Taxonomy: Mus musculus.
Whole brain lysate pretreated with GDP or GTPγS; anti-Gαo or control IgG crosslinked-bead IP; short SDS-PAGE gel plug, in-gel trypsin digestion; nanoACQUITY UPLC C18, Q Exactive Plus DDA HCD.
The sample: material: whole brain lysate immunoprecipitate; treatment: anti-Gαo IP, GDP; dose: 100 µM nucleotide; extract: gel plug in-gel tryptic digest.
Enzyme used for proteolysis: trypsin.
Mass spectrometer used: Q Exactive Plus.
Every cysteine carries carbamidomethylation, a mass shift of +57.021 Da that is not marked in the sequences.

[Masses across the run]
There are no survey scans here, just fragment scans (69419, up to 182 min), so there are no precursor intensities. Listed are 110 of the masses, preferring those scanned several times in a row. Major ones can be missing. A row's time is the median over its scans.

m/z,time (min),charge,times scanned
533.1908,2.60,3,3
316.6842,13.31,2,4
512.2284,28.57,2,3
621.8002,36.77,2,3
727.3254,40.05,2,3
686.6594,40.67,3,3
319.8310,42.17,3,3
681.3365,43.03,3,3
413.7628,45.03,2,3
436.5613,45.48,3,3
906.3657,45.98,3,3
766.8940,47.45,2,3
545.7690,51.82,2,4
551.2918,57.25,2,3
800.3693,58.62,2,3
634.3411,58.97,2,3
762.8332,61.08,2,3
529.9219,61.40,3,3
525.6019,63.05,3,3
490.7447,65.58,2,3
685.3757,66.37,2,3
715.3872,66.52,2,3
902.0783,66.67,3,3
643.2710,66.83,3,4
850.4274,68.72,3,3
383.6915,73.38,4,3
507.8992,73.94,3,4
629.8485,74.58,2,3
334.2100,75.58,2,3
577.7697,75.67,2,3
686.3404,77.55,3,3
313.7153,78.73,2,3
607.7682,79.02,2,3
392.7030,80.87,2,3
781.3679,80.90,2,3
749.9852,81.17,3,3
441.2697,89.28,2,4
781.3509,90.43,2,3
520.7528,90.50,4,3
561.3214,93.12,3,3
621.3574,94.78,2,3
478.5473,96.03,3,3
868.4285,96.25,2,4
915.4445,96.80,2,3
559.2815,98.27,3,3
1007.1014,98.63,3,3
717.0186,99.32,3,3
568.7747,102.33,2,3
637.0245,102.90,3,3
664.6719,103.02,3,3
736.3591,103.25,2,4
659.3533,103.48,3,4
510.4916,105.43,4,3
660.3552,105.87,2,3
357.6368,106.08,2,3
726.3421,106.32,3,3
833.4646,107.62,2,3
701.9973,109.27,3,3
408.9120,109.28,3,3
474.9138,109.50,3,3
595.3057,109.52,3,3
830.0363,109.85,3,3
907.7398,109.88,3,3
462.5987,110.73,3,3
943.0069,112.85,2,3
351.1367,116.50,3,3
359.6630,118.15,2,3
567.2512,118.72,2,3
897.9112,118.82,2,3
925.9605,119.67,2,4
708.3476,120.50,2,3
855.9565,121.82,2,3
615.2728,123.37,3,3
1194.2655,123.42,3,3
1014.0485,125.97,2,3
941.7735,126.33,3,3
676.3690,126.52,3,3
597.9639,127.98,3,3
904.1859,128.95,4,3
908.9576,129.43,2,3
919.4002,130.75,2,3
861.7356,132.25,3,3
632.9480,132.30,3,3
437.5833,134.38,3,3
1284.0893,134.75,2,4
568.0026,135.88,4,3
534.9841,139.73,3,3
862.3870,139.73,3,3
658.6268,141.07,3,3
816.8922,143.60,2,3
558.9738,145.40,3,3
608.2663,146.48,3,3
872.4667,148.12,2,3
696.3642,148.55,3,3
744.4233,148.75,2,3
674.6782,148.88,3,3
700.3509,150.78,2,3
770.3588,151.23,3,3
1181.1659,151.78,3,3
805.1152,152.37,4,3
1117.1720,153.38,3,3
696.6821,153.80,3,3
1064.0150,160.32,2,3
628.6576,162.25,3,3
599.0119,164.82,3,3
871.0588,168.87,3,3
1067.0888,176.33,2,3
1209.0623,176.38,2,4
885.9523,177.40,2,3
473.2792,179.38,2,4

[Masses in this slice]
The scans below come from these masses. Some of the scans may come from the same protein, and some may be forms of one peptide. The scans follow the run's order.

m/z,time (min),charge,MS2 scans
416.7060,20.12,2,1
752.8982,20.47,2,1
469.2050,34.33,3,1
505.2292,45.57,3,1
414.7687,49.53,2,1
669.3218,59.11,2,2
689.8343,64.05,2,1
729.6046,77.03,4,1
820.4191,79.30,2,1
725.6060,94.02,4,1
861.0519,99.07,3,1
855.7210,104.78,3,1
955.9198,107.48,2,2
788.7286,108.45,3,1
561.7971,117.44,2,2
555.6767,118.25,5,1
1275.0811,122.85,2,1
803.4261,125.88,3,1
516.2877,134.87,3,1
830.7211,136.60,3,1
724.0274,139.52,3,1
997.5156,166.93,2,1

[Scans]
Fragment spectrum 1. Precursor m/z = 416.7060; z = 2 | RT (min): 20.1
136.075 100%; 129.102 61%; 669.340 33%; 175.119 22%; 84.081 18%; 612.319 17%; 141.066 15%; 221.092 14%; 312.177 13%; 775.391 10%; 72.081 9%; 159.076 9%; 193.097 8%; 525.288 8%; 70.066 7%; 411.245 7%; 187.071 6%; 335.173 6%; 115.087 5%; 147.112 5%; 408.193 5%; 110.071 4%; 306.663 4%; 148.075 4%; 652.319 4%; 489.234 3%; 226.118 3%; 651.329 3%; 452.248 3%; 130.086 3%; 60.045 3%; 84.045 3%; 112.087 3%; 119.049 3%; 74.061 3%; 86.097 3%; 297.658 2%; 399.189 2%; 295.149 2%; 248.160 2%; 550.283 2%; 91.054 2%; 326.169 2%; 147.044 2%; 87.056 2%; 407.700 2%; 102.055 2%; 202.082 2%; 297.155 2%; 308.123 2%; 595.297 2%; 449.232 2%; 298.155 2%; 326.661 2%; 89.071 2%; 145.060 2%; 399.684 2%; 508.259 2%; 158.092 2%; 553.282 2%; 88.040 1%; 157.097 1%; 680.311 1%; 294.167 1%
Match: YGSNVHR (0.99)
Protein: Neurabin-2 (Ppp1r9b, Q6R891)
Peaks accounted for: 136.075 -> Y immonium; 669.340 -> y(6); 175.119 -> y(1); 612.319 -> y(5); 221.092 -> b(2); 312.177 -> y(2); 72.081 -> V immonium; 193.097 -> a(2); 525.288 -> y(4); 411.245 -> y(3); 335.173 -> y(6)++; 408.193 -> precursor-NH3++; 110.071 -> H immonium; 306.663 -> y(5)++; 652.319 -> y(6)-NH3; 651.329 -> y(6)-H2O; 60.045 -> S immonium; 112.087 -> R-NH3 immonium; 297.658 -> y(5)-H2O++; 295.149 -> y(2)-NH3; 326.169 -> y(6)-H2O++; 87.056 -> N immonium; 407.700 -> precursor-H2O++; 202.082 -> internal-SN; 308.123 -> b(3); 595.297 -> y(5)-NH3; 326.661 -> y(6)-NH3++; 145.060 -> internal-GS; 508.259 -> y(4)-NH3; 158.092 -> y(1)-NH3; 294.167 -> y(2)-H2O

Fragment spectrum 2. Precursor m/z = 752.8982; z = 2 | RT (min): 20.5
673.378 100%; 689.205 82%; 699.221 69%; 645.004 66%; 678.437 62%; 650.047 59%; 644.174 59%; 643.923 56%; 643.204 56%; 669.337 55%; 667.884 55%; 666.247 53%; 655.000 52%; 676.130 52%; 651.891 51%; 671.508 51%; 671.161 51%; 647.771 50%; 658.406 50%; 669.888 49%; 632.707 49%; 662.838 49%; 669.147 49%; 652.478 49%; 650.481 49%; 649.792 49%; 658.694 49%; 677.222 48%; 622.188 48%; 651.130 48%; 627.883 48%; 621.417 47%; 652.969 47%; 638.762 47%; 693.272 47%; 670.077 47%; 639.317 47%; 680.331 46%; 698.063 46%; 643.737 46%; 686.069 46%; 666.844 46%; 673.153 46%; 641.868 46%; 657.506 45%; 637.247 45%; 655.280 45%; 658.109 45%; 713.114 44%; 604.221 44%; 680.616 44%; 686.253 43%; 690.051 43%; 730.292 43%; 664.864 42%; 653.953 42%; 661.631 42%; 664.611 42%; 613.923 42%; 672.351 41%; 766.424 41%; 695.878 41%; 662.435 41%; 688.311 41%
Match: AAHHKKYGSNVHR (0.40); alternatively other (0.60)
Protein: Neurabin-2 (Ppp1r9b, Q6R891), if the peptide is right
Peaks accounted for: 673.378 -> b(6); 669.337 -> y(6)

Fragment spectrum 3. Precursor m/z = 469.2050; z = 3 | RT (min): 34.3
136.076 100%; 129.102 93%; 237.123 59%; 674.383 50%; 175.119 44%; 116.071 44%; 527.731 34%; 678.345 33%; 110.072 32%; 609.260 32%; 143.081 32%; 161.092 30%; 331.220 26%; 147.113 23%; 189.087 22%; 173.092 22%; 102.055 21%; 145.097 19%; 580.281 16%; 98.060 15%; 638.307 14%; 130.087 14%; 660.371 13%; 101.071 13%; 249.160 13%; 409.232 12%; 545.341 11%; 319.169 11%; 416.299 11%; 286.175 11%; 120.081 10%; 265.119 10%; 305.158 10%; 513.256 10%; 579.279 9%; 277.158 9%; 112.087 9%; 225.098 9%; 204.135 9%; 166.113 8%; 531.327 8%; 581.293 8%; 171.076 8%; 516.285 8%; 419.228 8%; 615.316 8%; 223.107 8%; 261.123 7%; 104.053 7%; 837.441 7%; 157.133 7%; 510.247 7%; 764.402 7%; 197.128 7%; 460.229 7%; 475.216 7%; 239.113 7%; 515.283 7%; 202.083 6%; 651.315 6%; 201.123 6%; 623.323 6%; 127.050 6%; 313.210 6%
Match: STYSNEDYDRR (0.98)
Protein: Neurabin-2 (Ppp1r9b, Q6R891)
Peaks accounted for: 136.076 -> Y immonium; 175.119 -> y(1); 527.731 -> y(8)++; 609.260 -> y(9)++; 161.092 -> a(2); 331.220 -> y(2); 189.087 -> b(2); 102.055 -> E immonium; 305.158 -> y(4)++; 112.087 -> R-NH3 immonium; 166.113 -> y(2)++; 171.076 -> b(2)-H2O; 313.210 -> y(2)-H2O

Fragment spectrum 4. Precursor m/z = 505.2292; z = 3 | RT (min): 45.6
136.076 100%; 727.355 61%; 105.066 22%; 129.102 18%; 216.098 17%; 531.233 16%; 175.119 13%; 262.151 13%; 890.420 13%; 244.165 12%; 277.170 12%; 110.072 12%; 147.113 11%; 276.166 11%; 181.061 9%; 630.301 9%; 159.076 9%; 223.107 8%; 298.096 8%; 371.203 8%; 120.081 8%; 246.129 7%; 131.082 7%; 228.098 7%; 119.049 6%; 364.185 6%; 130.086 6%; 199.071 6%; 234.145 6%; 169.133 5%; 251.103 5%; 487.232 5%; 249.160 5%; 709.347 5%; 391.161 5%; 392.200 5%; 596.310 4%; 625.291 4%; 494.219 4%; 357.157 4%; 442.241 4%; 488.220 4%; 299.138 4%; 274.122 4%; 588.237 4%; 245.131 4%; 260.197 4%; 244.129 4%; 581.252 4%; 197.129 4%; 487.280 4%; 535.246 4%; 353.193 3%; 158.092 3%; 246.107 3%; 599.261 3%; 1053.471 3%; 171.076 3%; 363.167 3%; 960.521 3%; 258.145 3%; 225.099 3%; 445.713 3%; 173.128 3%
Match: SQSASYYPVCHSK (0.99)
Protein: Protein TANC2 (Tanc2, A2A690)
Peaks accounted for: 136.076 -> Y immonium; 727.355 -> y(6); 129.102 -> y(1)-H2O; 216.098 -> b(2); 531.233 -> y(4); 890.420 -> y(7); 110.072 -> H immonium; 147.113 -> y(1); 630.301 -> y(5); 159.076 -> internal-SA; 223.107 -> internal-SY-CO; 298.096 -> internal-CH; 371.203 -> y(3); 131.082 -> internal-SA-CO; 228.098 -> internal-SAS-H2O; 364.185 -> y(6)++; 130.086 -> y(1)-NH3; 199.071 -> b(2)-NH3; 234.145 -> y(2); 169.133 -> internal-PV-CO; 251.103 -> internal-SY; 709.347 -> y(6)-H2O; 494.219 -> internal-PVCH; 357.157 -> internal-PVC; 581.252 -> internal-PVCHS; 197.129 -> internal-PV; 353.193 -> y(3)-H2O; 246.107 -> internal-SAS; 225.099 -> internal-HS; 445.713 -> y(7)++

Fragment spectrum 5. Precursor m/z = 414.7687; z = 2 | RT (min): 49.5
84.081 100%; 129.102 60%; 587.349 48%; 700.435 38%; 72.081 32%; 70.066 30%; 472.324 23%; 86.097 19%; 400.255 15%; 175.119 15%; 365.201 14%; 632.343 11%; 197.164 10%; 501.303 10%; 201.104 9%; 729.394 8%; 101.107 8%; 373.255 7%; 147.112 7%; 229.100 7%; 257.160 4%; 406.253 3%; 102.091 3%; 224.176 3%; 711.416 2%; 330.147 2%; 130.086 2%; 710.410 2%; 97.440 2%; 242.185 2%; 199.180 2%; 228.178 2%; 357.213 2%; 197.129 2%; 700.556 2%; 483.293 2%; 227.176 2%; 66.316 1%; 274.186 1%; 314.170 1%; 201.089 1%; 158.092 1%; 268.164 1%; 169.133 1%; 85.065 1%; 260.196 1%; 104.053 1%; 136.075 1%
Match: KLDVVVR (0.99)
Protein: Neurabin-2 (Ppp1r9b, Q6R891)
Peaks accounted for: 84.081 -> K-NH3 immonium; 587.349 -> y(5); 700.435 -> y(6); 72.081 -> V immonium; 472.324 -> y(4); 86.097 -> L/I immonium; 175.119 -> y(1); 101.107 -> a(1); 373.255 -> y(3); 257.160 -> y(2)-NH3; 406.253 -> precursor-NH3++; 224.176 -> b(2)-H2O; 242.185 -> b(2); 357.213 -> b(3); 274.186 -> y(2); 314.170 -> internal-DVV; 158.092 -> y(1)-NH3

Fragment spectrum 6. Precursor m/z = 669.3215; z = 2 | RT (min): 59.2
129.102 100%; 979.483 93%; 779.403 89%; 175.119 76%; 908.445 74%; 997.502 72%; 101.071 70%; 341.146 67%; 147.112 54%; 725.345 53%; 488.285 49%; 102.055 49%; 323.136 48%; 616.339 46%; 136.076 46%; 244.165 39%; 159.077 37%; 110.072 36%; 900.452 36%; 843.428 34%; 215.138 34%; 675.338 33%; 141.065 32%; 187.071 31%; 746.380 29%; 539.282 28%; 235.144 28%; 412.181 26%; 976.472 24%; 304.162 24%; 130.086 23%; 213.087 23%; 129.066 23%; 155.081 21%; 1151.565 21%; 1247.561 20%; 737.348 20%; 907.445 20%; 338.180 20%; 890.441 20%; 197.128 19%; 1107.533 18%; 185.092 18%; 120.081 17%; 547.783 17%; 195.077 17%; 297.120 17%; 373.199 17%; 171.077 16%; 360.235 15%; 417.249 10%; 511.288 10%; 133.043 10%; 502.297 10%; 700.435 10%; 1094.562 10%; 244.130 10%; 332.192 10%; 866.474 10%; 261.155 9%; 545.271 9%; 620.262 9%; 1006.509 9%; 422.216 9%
Match: ETQAQ(deam)YQALER (0.99)
Protein: Neurabin-2 (Ppp1r9b, Q6R891)
Peaks accounted for: 979.483 -> y(8); 779.403 -> y(6); 175.119 -> y(1); 908.445 -> y(7); 101.071 -> Q immonium; 341.146 -> b(3)-H2O; 488.285 -> y(4); 102.055 -> a(1); 616.339 -> y(5); 136.076 -> Y immonium; 412.181 -> b(4)-H2O; 304.162 -> y(2); 213.087 -> b(2)-H2O; 890.441 -> y(7)-H2O; 1107.533 -> y(9); 417.249 -> y(3); 545.271 -> y(9)-H2O++

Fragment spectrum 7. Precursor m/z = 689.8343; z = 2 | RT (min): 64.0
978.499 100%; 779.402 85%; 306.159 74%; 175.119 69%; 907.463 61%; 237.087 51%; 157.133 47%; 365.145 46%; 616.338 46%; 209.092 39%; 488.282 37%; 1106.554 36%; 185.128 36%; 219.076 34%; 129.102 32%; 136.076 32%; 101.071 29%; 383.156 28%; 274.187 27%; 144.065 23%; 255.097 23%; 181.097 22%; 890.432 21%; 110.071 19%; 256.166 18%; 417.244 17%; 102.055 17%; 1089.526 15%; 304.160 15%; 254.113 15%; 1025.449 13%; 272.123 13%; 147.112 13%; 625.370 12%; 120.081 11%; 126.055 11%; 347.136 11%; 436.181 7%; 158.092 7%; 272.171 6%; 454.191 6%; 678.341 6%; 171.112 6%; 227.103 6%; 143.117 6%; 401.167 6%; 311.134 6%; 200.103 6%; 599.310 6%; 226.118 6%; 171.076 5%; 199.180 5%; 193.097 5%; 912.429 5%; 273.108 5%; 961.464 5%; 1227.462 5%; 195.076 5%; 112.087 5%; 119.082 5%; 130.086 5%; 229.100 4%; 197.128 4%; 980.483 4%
Compared with scan 6, the neutral mass is about 41.03 Da heavier. Shared peaks include that scan's y(1), y(2), y(3), y(4), y(5) and y(6).
Match: (ac)-ETQAQYQALER (0.85); alternatively other (0.15)
Protein: Neurabin-2 (Ppp1r9b, Q6R891)
Peaks accounted for: 978.499 -> y(8); 779.402 -> y(6); 175.119 -> y(1); 907.463 -> y(7); 157.133 -> internal-AL-CO; 616.338 -> y(5); 488.282 -> y(4); 1106.554 -> y(9); 185.128 -> internal-AL; 136.076 -> Y immonium; 101.071 -> Q immonium; 383.156 -> b(3)-H2O; 144.065 -> a(1); 255.097 -> b(2)-H2O; 890.432 -> y(7)-NH3; 417.244 -> y(3); 102.055 -> E immonium; 1089.526 -> y(9)-NH3; 304.160 -> y(2); 158.092 -> y(1)-NH3; 454.191 -> b(4)-H2O; 401.167 -> b(3); 200.103 -> internal-QA; 599.310 -> y(5)-NH3; 273.108 -> b(2); 961.464 -> y(8)-NH3; 112.087 -> R-NH3 immonium

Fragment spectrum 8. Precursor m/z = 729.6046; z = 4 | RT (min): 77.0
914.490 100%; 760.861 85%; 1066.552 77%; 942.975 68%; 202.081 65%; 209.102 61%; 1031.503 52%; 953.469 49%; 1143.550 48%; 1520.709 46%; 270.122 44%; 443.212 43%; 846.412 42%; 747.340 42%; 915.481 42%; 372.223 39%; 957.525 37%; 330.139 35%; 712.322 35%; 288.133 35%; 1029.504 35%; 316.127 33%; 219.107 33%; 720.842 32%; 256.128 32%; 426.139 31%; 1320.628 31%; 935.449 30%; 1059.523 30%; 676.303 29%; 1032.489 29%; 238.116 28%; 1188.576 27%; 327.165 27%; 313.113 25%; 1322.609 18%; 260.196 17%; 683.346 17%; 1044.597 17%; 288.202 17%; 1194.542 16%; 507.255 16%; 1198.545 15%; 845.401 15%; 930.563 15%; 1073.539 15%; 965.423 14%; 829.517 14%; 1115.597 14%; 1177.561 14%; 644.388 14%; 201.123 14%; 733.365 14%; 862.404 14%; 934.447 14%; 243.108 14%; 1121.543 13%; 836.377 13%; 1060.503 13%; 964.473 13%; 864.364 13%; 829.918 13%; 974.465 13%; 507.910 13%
Match: SNQPSSAVHSSTVIPTGAYGQVAHSM(ox)ASK (0.90)
Protein: Protein TANC2 (Tanc2, A2A690)
Peaks accounted for: 760.861 -> y(15)++; 202.081 -> b(2); 1031.503 -> y(10); 1520.709 -> y(15); 846.412 -> y(8); 747.340 -> y(7); 330.139 -> b(3); 712.322 -> y(14)++; 256.128 -> internal-PTG; 676.303 -> y(6); 238.116 -> internal-PTG-H2O; 327.165 -> internal-PTGA; 313.113 -> b(3)-NH3; 1322.609 -> y(13); 683.346 -> y(7)-CH4SO; 1194.542 -> y(11); 934.447 -> b(19)-NH3++; 974.465 -> y(9)

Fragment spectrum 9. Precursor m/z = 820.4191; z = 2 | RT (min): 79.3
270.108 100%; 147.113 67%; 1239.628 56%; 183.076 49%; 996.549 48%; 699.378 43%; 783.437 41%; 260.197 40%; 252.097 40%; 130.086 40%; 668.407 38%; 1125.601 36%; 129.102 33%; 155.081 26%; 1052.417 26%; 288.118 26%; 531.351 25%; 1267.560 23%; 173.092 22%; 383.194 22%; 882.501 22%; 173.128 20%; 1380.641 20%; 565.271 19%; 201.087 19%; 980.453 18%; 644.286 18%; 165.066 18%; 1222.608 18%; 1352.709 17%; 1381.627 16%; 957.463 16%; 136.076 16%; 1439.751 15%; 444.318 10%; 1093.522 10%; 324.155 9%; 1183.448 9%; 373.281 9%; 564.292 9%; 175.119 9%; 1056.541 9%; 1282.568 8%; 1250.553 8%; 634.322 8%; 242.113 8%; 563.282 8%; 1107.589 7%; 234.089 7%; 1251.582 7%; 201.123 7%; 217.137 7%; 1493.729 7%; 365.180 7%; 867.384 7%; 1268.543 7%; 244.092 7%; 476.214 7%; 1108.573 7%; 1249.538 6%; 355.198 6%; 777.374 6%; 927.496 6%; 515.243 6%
Match: (ac)-ASSLNENVDHSALLK (0.85); alternatively other (0.15)
Protein: Neurabin-2 (Ppp1r9b, Q6R891)
Peaks accounted for: 270.108 -> b(3)-H2O; 147.113 -> y(1); 1239.628 -> y(11); 183.076 -> b(2)-H2O; 996.549 -> y(9); 783.437 -> y(7); 260.197 -> y(2); 130.086 -> y(1)-NH3; 668.407 -> y(6); 1125.601 -> y(10); 129.102 -> y(1)-H2O; 288.118 -> b(3); 531.351 -> y(5); 1267.560 -> b(12); 173.092 -> a(2); 383.194 -> b(4)-H2O; 882.501 -> y(8); 173.128 -> internal-SL-CO; 1380.641 -> b(13); 201.087 -> b(2); 644.286 -> b(6); 1222.608 -> y(11)-NH3; 1352.709 -> y(12); 1439.751 -> y(13); 444.318 -> y(4); 373.281 -> y(3); 1107.589 -> y(10)-H2O; 201.123 -> internal-SL; 1493.729 -> b(14); 244.092 -> internal-NE; 1108.573 -> y(10)-NH3; 1249.538 -> b(12)-H2O; 515.243 -> b(5)

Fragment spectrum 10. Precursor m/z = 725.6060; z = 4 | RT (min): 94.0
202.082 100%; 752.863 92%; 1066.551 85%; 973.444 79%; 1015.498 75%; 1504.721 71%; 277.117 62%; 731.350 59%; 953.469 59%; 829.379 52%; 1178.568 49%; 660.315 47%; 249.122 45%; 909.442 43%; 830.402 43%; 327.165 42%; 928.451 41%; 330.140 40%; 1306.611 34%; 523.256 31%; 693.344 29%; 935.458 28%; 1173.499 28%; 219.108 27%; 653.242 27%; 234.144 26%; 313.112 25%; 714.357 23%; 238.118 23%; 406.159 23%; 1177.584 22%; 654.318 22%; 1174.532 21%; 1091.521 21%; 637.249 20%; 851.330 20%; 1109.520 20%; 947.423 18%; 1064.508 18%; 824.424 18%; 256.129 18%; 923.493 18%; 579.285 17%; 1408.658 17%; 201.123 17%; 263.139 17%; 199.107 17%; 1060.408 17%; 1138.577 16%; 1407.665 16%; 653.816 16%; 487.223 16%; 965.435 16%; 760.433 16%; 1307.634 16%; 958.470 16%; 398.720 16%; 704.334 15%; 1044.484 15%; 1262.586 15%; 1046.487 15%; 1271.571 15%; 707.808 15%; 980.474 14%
Compared with scan 8, the neutral mass is about 15.99 Da lighter. Shared peaks include scan 8's b(2) and b(3). Shifted by that mass: that scan's y(6) to 660.315, y(7) to 731.350, y(9) to 958.470, y(10) to 1015.498, y(11) to 1178.568.
Match: SNQPSSAVHSSTVIPTGAYGQVAHSMASK (0.90)
Protein: Protein TANC2 (Tanc2, A2A690)
Peaks accounted for: 202.082 -> b(2); 752.863 -> y(15)++; 1015.498 -> y(10); 1504.721 -> y(15); 731.350 -> y(7); 1178.568 -> y(11); 660.315 -> y(6); 327.165 -> internal-PTGA; 330.140 -> b(3); 1306.611 -> y(13); 523.256 -> y(5); 234.144 -> y(2); 313.112 -> b(3)-NH3; 238.118 -> internal-PTG-H2O; 654.318 -> y(13)++ 13C; 256.129 -> internal-PTG; 579.285 -> internal-PSSAVH; 1408.658 -> y(14) 13C; 1407.665 -> y(14); 653.816 -> y(13)++; 958.470 -> y(9); 704.334 -> y(14)++

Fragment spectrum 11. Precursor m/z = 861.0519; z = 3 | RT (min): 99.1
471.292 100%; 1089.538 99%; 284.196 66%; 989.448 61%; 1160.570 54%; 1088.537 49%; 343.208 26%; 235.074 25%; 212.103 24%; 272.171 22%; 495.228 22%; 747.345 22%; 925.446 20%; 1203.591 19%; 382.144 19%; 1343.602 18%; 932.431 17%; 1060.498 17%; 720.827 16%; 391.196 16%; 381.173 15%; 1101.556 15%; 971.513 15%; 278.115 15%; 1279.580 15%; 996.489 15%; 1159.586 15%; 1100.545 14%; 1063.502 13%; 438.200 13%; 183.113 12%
Match: SM(ox)FLQMGTTAGPPGEAGGGAGM(ox)AEAPR (0.90)
Protein: Neurabin-2 (Ppp1r9b, Q6R891)
Peaks accounted for: 989.448 -> y(11); 343.208 -> y(3); 235.074 -> b(2); 272.171 -> y(2); 495.228 -> b(4); 747.345 -> y(7); 925.446 -> y(11)-CH4SO; 382.144 -> b(3); 1343.602 -> y(15); 932.431 -> y(10); 1060.498 -> y(12); 720.827 -> y(16)++; 996.489 -> y(12)-CH4SO; 438.200 -> y(9)++

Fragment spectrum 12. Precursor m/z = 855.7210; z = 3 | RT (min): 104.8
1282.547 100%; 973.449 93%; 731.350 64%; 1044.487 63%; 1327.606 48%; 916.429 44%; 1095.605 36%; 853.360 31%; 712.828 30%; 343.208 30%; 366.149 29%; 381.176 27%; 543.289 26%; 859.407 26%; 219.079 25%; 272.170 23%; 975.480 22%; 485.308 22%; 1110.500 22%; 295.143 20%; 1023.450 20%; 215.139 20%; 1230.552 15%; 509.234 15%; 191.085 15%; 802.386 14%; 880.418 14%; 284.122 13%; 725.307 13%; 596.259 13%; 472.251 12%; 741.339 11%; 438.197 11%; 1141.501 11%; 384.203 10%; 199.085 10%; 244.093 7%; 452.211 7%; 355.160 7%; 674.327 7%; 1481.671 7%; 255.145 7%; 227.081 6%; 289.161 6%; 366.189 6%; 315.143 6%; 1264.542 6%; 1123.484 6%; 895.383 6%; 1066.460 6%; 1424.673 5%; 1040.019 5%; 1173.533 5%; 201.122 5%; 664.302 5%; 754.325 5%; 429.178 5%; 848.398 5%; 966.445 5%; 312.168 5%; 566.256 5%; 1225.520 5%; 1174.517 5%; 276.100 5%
Relative to scan 11, the neutral mass is about 15.99 Da lighter. Recurring here: scan 11's y(2) and y(3). Shifted by that mass: scan 11's b(2) to 219.079, b(3) to 366.149, y(7) to 731.350, y(10) to 916.429, y(11) to 973.449.
Match: SMFLQM(ox)GTTAGPPGEAGGGAGMAEAPR (0.99)
Protein: Neurabin-2 (Ppp1r9b, Q6R891)
Peaks accounted for: 973.449 -> y(11); 731.350 -> y(7); 1044.487 -> y(12); 1327.606 -> y(15); 916.429 -> y(10); 712.828 -> y(16)++; 343.208 -> y(3); 366.149 -> b(3); 381.176 -> internal-PPGE; 543.289 -> y(5); 859.407 -> y(9); 219.079 -> b(2); 272.170 -> y(2); 1230.552 -> y(14); 509.234 -> internal-PPGEAG; 191.085 -> a(2); 802.386 -> y(8); 284.122 -> internal-PGE; 472.251 -> y(4); 741.339 -> y(17)++; 1141.501 -> b(11); 452.211 -> internal-PPGEA; 355.160 -> internal-PGEA; 674.327 -> y(6); 1481.671 -> y(17); 255.145 -> y(2)-NH3; 1123.484 -> b(11)-H2O; 1066.460 -> b(10)-H2O; 1173.533 -> y(13); 664.302 -> y(15)++; 754.325 -> b(6); 848.398 -> b(8)-CH4SO; 276.100 -> internal-QM(ox)

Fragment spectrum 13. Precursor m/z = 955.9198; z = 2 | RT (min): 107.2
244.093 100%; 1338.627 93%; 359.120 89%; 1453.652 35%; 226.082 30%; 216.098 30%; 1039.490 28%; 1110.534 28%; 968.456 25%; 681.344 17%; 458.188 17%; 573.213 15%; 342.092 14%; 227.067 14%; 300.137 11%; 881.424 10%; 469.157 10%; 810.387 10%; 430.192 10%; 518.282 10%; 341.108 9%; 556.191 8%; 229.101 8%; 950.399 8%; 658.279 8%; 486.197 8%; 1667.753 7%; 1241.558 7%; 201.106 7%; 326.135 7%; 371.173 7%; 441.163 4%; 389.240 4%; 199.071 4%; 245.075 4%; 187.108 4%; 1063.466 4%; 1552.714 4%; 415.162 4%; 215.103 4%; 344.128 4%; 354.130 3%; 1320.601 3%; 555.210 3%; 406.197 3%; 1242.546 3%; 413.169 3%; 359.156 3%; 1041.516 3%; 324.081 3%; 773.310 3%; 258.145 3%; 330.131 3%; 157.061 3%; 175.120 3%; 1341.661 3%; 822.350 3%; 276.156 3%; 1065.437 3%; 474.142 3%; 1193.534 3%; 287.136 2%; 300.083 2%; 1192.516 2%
Match: NEDVDPMAASAEYELEK (0.99)
Protein: Neurabin-2 (Ppp1r9b, Q6R891)
Peaks accounted for: 244.093 -> b(2); 1338.627 -> y(12); 359.120 -> b(3); 1453.652 -> y(13); 226.082 -> b(2)-H2O; 216.098 -> a(2); 1039.490 -> y(9); 1110.534 -> y(10); 968.456 -> y(8); 681.344 -> y(5); 458.188 -> b(4); 573.213 -> b(5); 342.092 -> b(3)-NH3; 227.067 -> b(2)-NH3; 300.137 -> internal-PMA; 881.424 -> y(7); 810.387 -> y(6); 430.192 -> a(4); 518.282 -> y(4); 341.108 -> b(3)-H2O; 556.191 -> b(5)-NH3; 229.101 -> internal-PM; 1667.753 -> y(15); 201.106 -> internal-PM-CO; 371.173 -> internal-PMAA; 441.163 -> b(4)-NH3; 389.240 -> y(3); 245.075 -> internal-ED; 187.108 -> internal-DV-CO; 1552.714 -> y(14); 415.162 -> internal-DPMA; 215.103 -> internal-DV; 344.128 -> internal-DPM; 1320.601 -> y(12)-H2O; 555.210 -> b(5)-H2O; 406.197 -> internal-YEL; 359.156 -> internal-ASAE; 258.145 -> y(2)-H2O; 330.131 -> internal-DVD; 276.156 -> y(2)

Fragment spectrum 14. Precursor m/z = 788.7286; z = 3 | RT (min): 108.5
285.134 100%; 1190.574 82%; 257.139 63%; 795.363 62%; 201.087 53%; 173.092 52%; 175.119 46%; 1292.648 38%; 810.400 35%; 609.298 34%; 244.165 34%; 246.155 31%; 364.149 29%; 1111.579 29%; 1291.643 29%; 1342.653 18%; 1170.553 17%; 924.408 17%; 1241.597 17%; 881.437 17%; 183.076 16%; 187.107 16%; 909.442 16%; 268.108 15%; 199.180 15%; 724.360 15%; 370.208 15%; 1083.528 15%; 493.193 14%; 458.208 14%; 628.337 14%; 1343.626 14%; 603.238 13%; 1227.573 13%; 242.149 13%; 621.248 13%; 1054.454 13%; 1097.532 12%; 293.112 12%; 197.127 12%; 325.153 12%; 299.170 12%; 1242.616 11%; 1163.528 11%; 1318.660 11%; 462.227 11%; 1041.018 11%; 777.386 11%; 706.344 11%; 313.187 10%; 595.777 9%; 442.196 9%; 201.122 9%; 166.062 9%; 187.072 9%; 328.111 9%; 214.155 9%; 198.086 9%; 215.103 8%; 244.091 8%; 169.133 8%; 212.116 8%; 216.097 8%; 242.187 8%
Match: (ac)-SAYEAGIQALKPPDAPGPDEAPK (0.40); alternatively other (0.60)
Protein: Neurabin-2 (Ppp1r9b, Q6R891), if the peptide is right
Peaks accounted for: 1190.574 -> y(12); 201.087 -> b(2); 173.092 -> a(2); 810.400 -> y(8); 244.165 -> y(2); 364.149 -> b(3); 881.437 -> y(9); 183.076 -> b(2)-H2O; 370.208 -> internal-AGIQ; 493.193 -> b(4); 603.238 -> b(6)-H2O; 242.149 -> internal-AGI; 621.248 -> b(6); 299.170 -> internal-GIQ; 1318.660 -> y(13); 313.187 -> internal-IQA; 595.777 -> y(12)++

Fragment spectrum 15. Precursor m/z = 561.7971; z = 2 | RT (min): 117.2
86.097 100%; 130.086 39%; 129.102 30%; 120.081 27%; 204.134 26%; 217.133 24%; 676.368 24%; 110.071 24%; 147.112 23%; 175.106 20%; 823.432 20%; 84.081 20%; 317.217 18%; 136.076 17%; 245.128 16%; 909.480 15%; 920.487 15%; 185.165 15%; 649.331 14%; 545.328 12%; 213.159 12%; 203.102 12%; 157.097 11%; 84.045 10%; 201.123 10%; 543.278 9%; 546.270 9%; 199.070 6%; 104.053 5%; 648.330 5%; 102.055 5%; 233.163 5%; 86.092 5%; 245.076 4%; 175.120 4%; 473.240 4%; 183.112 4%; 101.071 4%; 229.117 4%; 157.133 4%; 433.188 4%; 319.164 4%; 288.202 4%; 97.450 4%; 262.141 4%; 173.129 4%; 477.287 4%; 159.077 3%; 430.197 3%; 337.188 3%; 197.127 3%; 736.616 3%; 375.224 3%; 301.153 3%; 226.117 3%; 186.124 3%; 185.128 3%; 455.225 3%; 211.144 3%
Match: TTPFMGIIDK (0.99)
Protein: Protein TANC2 (Tanc2, A2A690)
Peaks accounted for: 86.097 -> L/I immonium; 130.086 -> y(1)-NH3; 129.102 -> y(1)-H2O; 120.081 -> F immonium; 217.133 -> internal-PF-CO; 676.368 -> y(6); 147.112 -> y(1); 175.106 -> a(2); 823.432 -> y(7); 84.081 -> K-NH3 immonium; 245.128 -> internal-PF; 920.487 -> y(8); 545.328 -> y(5); 203.102 -> b(2); 201.123 -> internal-ID-CO; 546.270 -> internal-PFMGI; 104.053 -> M immonium; 229.117 -> internal-ID; 433.188 -> internal-PFMG; 262.141 -> y(2); 375.224 -> y(3)

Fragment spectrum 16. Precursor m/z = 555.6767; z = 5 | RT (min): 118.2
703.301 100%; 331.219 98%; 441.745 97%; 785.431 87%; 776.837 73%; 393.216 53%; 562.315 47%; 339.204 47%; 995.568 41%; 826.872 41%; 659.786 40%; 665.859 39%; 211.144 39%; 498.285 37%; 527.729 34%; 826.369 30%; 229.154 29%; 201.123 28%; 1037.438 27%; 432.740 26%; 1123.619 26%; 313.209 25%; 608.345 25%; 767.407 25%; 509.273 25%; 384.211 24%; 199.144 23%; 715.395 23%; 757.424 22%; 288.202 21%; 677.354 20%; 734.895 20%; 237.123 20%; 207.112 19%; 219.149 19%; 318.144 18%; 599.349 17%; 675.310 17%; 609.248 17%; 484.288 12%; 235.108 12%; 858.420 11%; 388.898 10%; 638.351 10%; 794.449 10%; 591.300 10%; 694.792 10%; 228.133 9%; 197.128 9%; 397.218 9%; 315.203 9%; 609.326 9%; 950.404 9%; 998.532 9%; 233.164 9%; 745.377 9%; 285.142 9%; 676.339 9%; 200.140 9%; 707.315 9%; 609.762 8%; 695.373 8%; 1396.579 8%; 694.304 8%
Match: KIHFSTAPIQVFSTYSNEDYDRR (0.90)
Protein: Neurabin-2 (Ppp1r9b, Q6R891)
Peaks accounted for: 703.301 -> y(11)++; 331.219 -> y(2); 441.745 -> b(8)++; 785.431 -> b(7); 776.837 -> y(12)++; 393.216 -> b(7)++; 562.315 -> b(10)++; 339.204 -> internal-PIQ; 995.568 -> b(9); 826.872 -> y(13)++ 13C; 659.786 -> y(10)++; 211.144 -> internal-PI; 498.285 -> b(9)++; 527.729 -> y(8)++; 826.369 -> y(13)++; 432.740 -> b(8)-H2O++; 1123.619 -> b(10); 313.209 -> y(2)-H2O; 384.211 -> b(7)-H2O++; 207.112 -> internal-FS-CO; 235.108 -> internal-FS; 591.300 -> y(4)-H2O; 694.792 -> y(11)-NH3++; 228.133 -> internal-QV; 200.140 -> internal-QV-CO; 707.315 -> y(5)-NH3

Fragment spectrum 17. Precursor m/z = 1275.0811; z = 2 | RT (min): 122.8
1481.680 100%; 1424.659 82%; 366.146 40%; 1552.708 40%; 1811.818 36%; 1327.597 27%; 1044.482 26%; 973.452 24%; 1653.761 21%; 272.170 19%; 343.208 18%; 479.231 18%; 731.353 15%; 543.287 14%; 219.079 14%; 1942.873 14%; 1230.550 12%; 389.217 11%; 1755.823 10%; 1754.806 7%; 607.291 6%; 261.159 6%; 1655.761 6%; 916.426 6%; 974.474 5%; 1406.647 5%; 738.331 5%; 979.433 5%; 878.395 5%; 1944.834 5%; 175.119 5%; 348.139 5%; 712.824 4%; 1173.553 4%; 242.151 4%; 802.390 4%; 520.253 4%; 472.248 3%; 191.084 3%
Relative to scan 12, the neutral mass is about 15.99 Da lighter. Recurring here: that scan's y(8), y(10), y(11), y(12), y(14), y(15), y(16)++ and y(17). Shifted by that mass: that scan's b(6) to 738.331.
Match: SMFLQMGTTAGPPGEAGGGAGMAEAPR (0.99)
Protein: Neurabin-2 (Ppp1r9b, Q6R891)
Peaks accounted for: 1481.680 -> y(17); 1424.659 -> y(16); 366.146 -> b(3); 1552.708 -> y(18); 1811.818 -> y(21); 1327.597 -> y(15); 1044.482 -> y(12); 973.452 -> y(11); 1653.761 -> y(19); 272.170 -> y(2); 343.208 -> y(3); 479.231 -> b(4); 731.353 -> y(7); 543.287 -> y(5); 219.079 -> b(2); 1942.873 -> y(22); 1230.550 -> y(14); 389.217 -> internal-FLQ; 1755.823 -> y(20) 13C; 1754.806 -> y(20); 607.291 -> b(5); 261.159 -> internal-FL; 916.426 -> y(10); 1406.647 -> y(16)-H2O; 738.331 -> b(6); 979.433 -> b(9)-H2O; 878.395 -> b(8)-H2O; 175.119 -> y(1); 348.139 -> b(3)-H2O; 712.824 -> y(16)++; 242.151 -> internal-LQ; 802.390 -> y(8); 472.248 -> y(4); 191.084 -> a(2)

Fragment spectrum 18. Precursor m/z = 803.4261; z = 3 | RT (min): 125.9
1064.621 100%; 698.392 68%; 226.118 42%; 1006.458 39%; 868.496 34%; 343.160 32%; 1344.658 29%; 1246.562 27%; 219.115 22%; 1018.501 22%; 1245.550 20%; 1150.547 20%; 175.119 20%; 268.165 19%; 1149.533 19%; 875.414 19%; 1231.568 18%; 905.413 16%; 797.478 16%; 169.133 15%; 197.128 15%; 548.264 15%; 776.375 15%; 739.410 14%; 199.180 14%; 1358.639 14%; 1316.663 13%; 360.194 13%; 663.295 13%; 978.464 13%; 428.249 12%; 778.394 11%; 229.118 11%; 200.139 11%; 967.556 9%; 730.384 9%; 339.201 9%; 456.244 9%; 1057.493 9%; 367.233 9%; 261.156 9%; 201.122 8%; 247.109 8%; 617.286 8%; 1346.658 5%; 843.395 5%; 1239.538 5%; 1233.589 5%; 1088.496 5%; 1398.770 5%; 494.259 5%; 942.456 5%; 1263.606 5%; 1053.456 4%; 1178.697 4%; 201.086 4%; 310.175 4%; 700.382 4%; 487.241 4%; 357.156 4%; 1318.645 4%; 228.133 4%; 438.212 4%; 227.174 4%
Match: MAQRPYQMPQLPVAVPQQGLR (0.99)
Protein: Protein TANC2 (Tanc2, A2A690)
Peaks accounted for: 1064.621 -> y(10); 698.392 -> y(6); 1006.458 -> b(8); 868.496 -> y(8); 1344.658 -> b(11); 175.119 -> y(1); 268.165 -> internal-PVA; 875.414 -> b(7); 1231.568 -> b(10); 1316.663 -> a(11); 978.464 -> a(8); 967.556 -> y(9); 339.201 -> internal-PQL; 367.233 -> internal-PVAV; 487.241 -> b(4); 357.156 -> internal-QMP; 438.212 -> b(7)++

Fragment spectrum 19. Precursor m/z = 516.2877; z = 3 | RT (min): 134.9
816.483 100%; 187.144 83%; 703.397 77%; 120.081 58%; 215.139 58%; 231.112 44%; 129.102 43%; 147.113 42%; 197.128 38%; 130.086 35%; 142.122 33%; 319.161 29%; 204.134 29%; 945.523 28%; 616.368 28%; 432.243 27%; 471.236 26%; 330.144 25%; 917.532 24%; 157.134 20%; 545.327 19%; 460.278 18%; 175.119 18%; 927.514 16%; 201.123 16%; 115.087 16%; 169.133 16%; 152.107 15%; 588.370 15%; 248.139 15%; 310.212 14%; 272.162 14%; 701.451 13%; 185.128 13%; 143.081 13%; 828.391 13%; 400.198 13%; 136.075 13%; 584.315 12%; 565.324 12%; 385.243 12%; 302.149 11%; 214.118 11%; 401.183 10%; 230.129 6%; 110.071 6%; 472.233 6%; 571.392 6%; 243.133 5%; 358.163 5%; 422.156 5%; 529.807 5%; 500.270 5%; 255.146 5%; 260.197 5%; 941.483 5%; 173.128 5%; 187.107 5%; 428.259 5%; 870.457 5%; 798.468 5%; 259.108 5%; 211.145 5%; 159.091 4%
Match: QFAAALEDLKEAIK (0.99)
Protein: Protein TANC2 (Tanc2, A2A690)
Peaks accounted for: 816.483 -> y(7); 120.081 -> F immonium; 129.102 -> y(1)-H2O; 147.113 -> y(1); 130.086 -> y(1)-NH3; 945.523 -> y(8); 471.236 -> b(5)-H2O; 330.144 -> b(3)-NH3; 460.278 -> y(4); 927.514 -> y(8)-H2O; 588.370 -> y(5); 248.139 -> a(2); 701.451 -> y(6); 828.391 -> b(8)-H2O; 400.198 -> b(4)-H2O; 584.315 -> b(6)-H2O; 565.324 -> y(10)++; 214.118 -> internal-AAA; 401.183 -> b(4)-NH3; 529.807 -> y(9)++; 260.197 -> y(2); 941.483 -> b(9)-H2O; 798.468 -> y(7)-H2O; 259.108 -> b(2)-NH3

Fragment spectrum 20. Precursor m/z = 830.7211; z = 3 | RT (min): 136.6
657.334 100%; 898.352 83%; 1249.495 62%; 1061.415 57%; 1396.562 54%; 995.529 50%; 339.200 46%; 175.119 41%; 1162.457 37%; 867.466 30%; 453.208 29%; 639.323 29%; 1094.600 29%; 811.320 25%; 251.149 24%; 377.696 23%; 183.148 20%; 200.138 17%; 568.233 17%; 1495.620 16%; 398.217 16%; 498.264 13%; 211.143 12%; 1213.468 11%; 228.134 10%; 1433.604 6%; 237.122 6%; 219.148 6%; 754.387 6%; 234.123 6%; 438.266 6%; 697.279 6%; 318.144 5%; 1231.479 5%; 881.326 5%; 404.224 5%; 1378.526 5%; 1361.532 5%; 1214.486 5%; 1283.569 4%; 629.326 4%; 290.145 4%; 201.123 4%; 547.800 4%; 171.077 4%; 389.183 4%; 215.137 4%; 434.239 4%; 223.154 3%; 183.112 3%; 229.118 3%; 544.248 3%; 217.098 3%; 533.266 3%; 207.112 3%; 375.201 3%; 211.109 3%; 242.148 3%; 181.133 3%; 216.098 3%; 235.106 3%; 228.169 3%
Match: IHFSTAPIQVFSTYSNEDYDR (0.99)
Protein: Neurabin-2 (Ppp1r9b, Q6R891)
Peaks accounted for: 657.334 -> b(6); 898.352 -> y(7); 1249.495 -> y(10); 1061.415 -> y(8); 1396.562 -> y(11); 995.529 -> b(9); 339.200 -> internal-PIQ; 175.119 -> y(1); 1162.457 -> y(9); 867.466 -> b(8); 453.208 -> y(3); 639.323 -> b(6)-H2O; 1094.600 -> b(10); 811.320 -> y(6); 251.149 -> b(2); 377.696 -> b(7)++; 183.148 -> internal-PI-CO; 200.138 -> internal-QV-CO; 568.233 -> y(4); 1495.620 -> y(12); 398.217 -> b(3); 498.264 -> b(9)++; 211.143 -> internal-PI; 228.134 -> internal-QV; 754.387 -> b(7); 234.123 -> b(4)-H2O++; 697.279 -> y(5); 1231.479 -> y(10)-H2O; 881.326 -> y(7)-NH3; 290.145 -> y(2); 547.800 -> b(10)++; 434.239 -> b(8)++; 223.154 -> a(2); 217.098 -> internal-FS-H2O; 207.112 -> internal-FS-CO; 375.201 -> internal-QVF; 242.148 -> internal-IQ; 235.106 -> internal-FS

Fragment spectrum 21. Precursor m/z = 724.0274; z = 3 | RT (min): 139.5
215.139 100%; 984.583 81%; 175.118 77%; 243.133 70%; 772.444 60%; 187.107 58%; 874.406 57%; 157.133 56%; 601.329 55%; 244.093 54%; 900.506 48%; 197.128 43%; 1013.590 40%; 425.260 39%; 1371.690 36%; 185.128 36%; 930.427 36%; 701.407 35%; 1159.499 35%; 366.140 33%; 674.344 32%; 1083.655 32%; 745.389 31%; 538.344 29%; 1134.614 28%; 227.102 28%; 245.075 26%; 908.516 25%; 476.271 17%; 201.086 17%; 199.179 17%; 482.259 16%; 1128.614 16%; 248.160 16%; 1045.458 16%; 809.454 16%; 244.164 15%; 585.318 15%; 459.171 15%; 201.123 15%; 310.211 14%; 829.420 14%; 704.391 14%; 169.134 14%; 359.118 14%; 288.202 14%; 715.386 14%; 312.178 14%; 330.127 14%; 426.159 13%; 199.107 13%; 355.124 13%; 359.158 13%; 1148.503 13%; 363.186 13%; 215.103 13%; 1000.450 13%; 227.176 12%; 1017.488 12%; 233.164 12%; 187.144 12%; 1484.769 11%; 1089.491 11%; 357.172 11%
Match: LEENEAIDQDLQAYILHR (0.99)
Protein: Protein TANC2 (Tanc2, A2A690)
Peaks accounted for: 215.139 -> a(2); 175.118 -> y(1); 243.133 -> b(2); 772.444 -> y(6); 900.506 -> y(7); 1013.590 -> y(8); 425.260 -> y(3); 1371.690 -> y(11); 701.407 -> y(5); 538.344 -> y(4); 1128.614 -> y(9); 359.118 -> internal-DQD; 312.178 -> y(2); 1484.769 -> y(12)

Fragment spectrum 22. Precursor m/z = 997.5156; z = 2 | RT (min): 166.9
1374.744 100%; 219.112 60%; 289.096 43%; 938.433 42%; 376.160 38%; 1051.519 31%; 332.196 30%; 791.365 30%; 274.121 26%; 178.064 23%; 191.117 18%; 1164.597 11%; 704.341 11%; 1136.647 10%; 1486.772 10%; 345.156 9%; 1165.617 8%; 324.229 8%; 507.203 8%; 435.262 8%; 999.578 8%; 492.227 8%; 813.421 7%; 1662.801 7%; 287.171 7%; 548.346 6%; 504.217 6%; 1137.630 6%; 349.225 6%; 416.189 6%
Match: FALCQPLLLFSSLQHGY (0.99)
Protein: TBC1 domain family member 24 (Tbc1d24, Q3UUG6)
Peaks accounted for: 1374.744 -> y(12); 219.112 -> b(2); 289.096 -> internal-CQ; 938.433 -> y(8); 376.160 -> y(3); 1051.519 -> y(9); 332.196 -> b(3); 791.365 -> y(7); 274.121 -> internal-LC; 191.117 -> a(2); 1164.597 -> y(10); 704.341 -> y(6); 345.156 -> internal-ALC; 324.229 -> internal-PLL; 492.227 -> b(4); 504.217 -> y(4)

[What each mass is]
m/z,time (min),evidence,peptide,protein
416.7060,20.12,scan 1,YGSNVHR,Ppp1r9b
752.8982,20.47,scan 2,AAHHKKYGSNVHR (only a guess),"Ppp1r9b, if the peptide is right"
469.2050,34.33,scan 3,STYSNEDYDRR,Ppp1r9b
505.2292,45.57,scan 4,SQSASYYPVCHSK,Tanc2
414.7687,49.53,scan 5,KLDVVVR,Ppp1r9b
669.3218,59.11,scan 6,ETQAQ(deam)YQALER,Ppp1r9b
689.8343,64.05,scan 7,(ac)-ETQAQYQALER,Ppp1r9b
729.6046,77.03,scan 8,SNQPSSAVHSSTVIPTGAYGQVAHSM(ox)ASK,Tanc2
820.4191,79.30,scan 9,(ac)-ASSLNENVDHSALLK,Ppp1r9b
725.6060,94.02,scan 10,SNQPSSAVHSSTVIPTGAYGQVAHSMASK,Tanc2
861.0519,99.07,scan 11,SM(ox)FLQMGTTAGPPGEAGGGAGM(ox)AEAPR,Ppp1r9b
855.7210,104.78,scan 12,SMFLQM(ox)GTTAGPPGEAGGGAGMAEAPR,Ppp1r9b
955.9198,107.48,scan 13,NEDVDPMAASAEYELEK,Ppp1r9b
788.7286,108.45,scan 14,(ac)-SAYEAGIQALKPPDAPGPDEAPK (only a guess),"Ppp1r9b, if the peptide is right"
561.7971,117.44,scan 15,TTPFMGIIDK,Tanc2
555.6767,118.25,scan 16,KIHFSTAPIQVFSTYSNEDYDRR,Ppp1r9b
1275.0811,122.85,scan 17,SMFLQMGTTAGPPGEAGGGAGMAEAPR,Ppp1r9b
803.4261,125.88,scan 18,MAQRPYQMPQLPVAVPQQGLR,Tanc2
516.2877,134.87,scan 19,QFAAALEDLKEAIK,Tanc2
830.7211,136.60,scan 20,IHFSTAPIQVFSTYSNEDYDR,Ppp1r9b
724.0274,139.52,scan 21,LEENEAIDQDLQAYILHR,Tanc2
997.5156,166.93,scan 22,FALCQPLLLFSSLQHGY,Tbc1d24

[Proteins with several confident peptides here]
- Scans 1, 3, 5, 6, 7, 9, 11, 12, 13, 16, 17 and 20: 9 peptides of Neurabin-2 (Ppp1r9b, Q6R891). These scans cover residues 50-56, 59-85, 98-112, 182-188, 448-487 and 743-753 of its 817 residues. Scans 2 and 14 may belong here too.
- Scans 4, 8, 10, 15, 18, 19 and 21: 6 peptides of Protein TANC2 (Tanc2, A2A690). These scans cover residues 600-617, 1340-1353, 1588-1608, 1619-1647, 1724-1736 and 1846-1855 of its 1994 residues.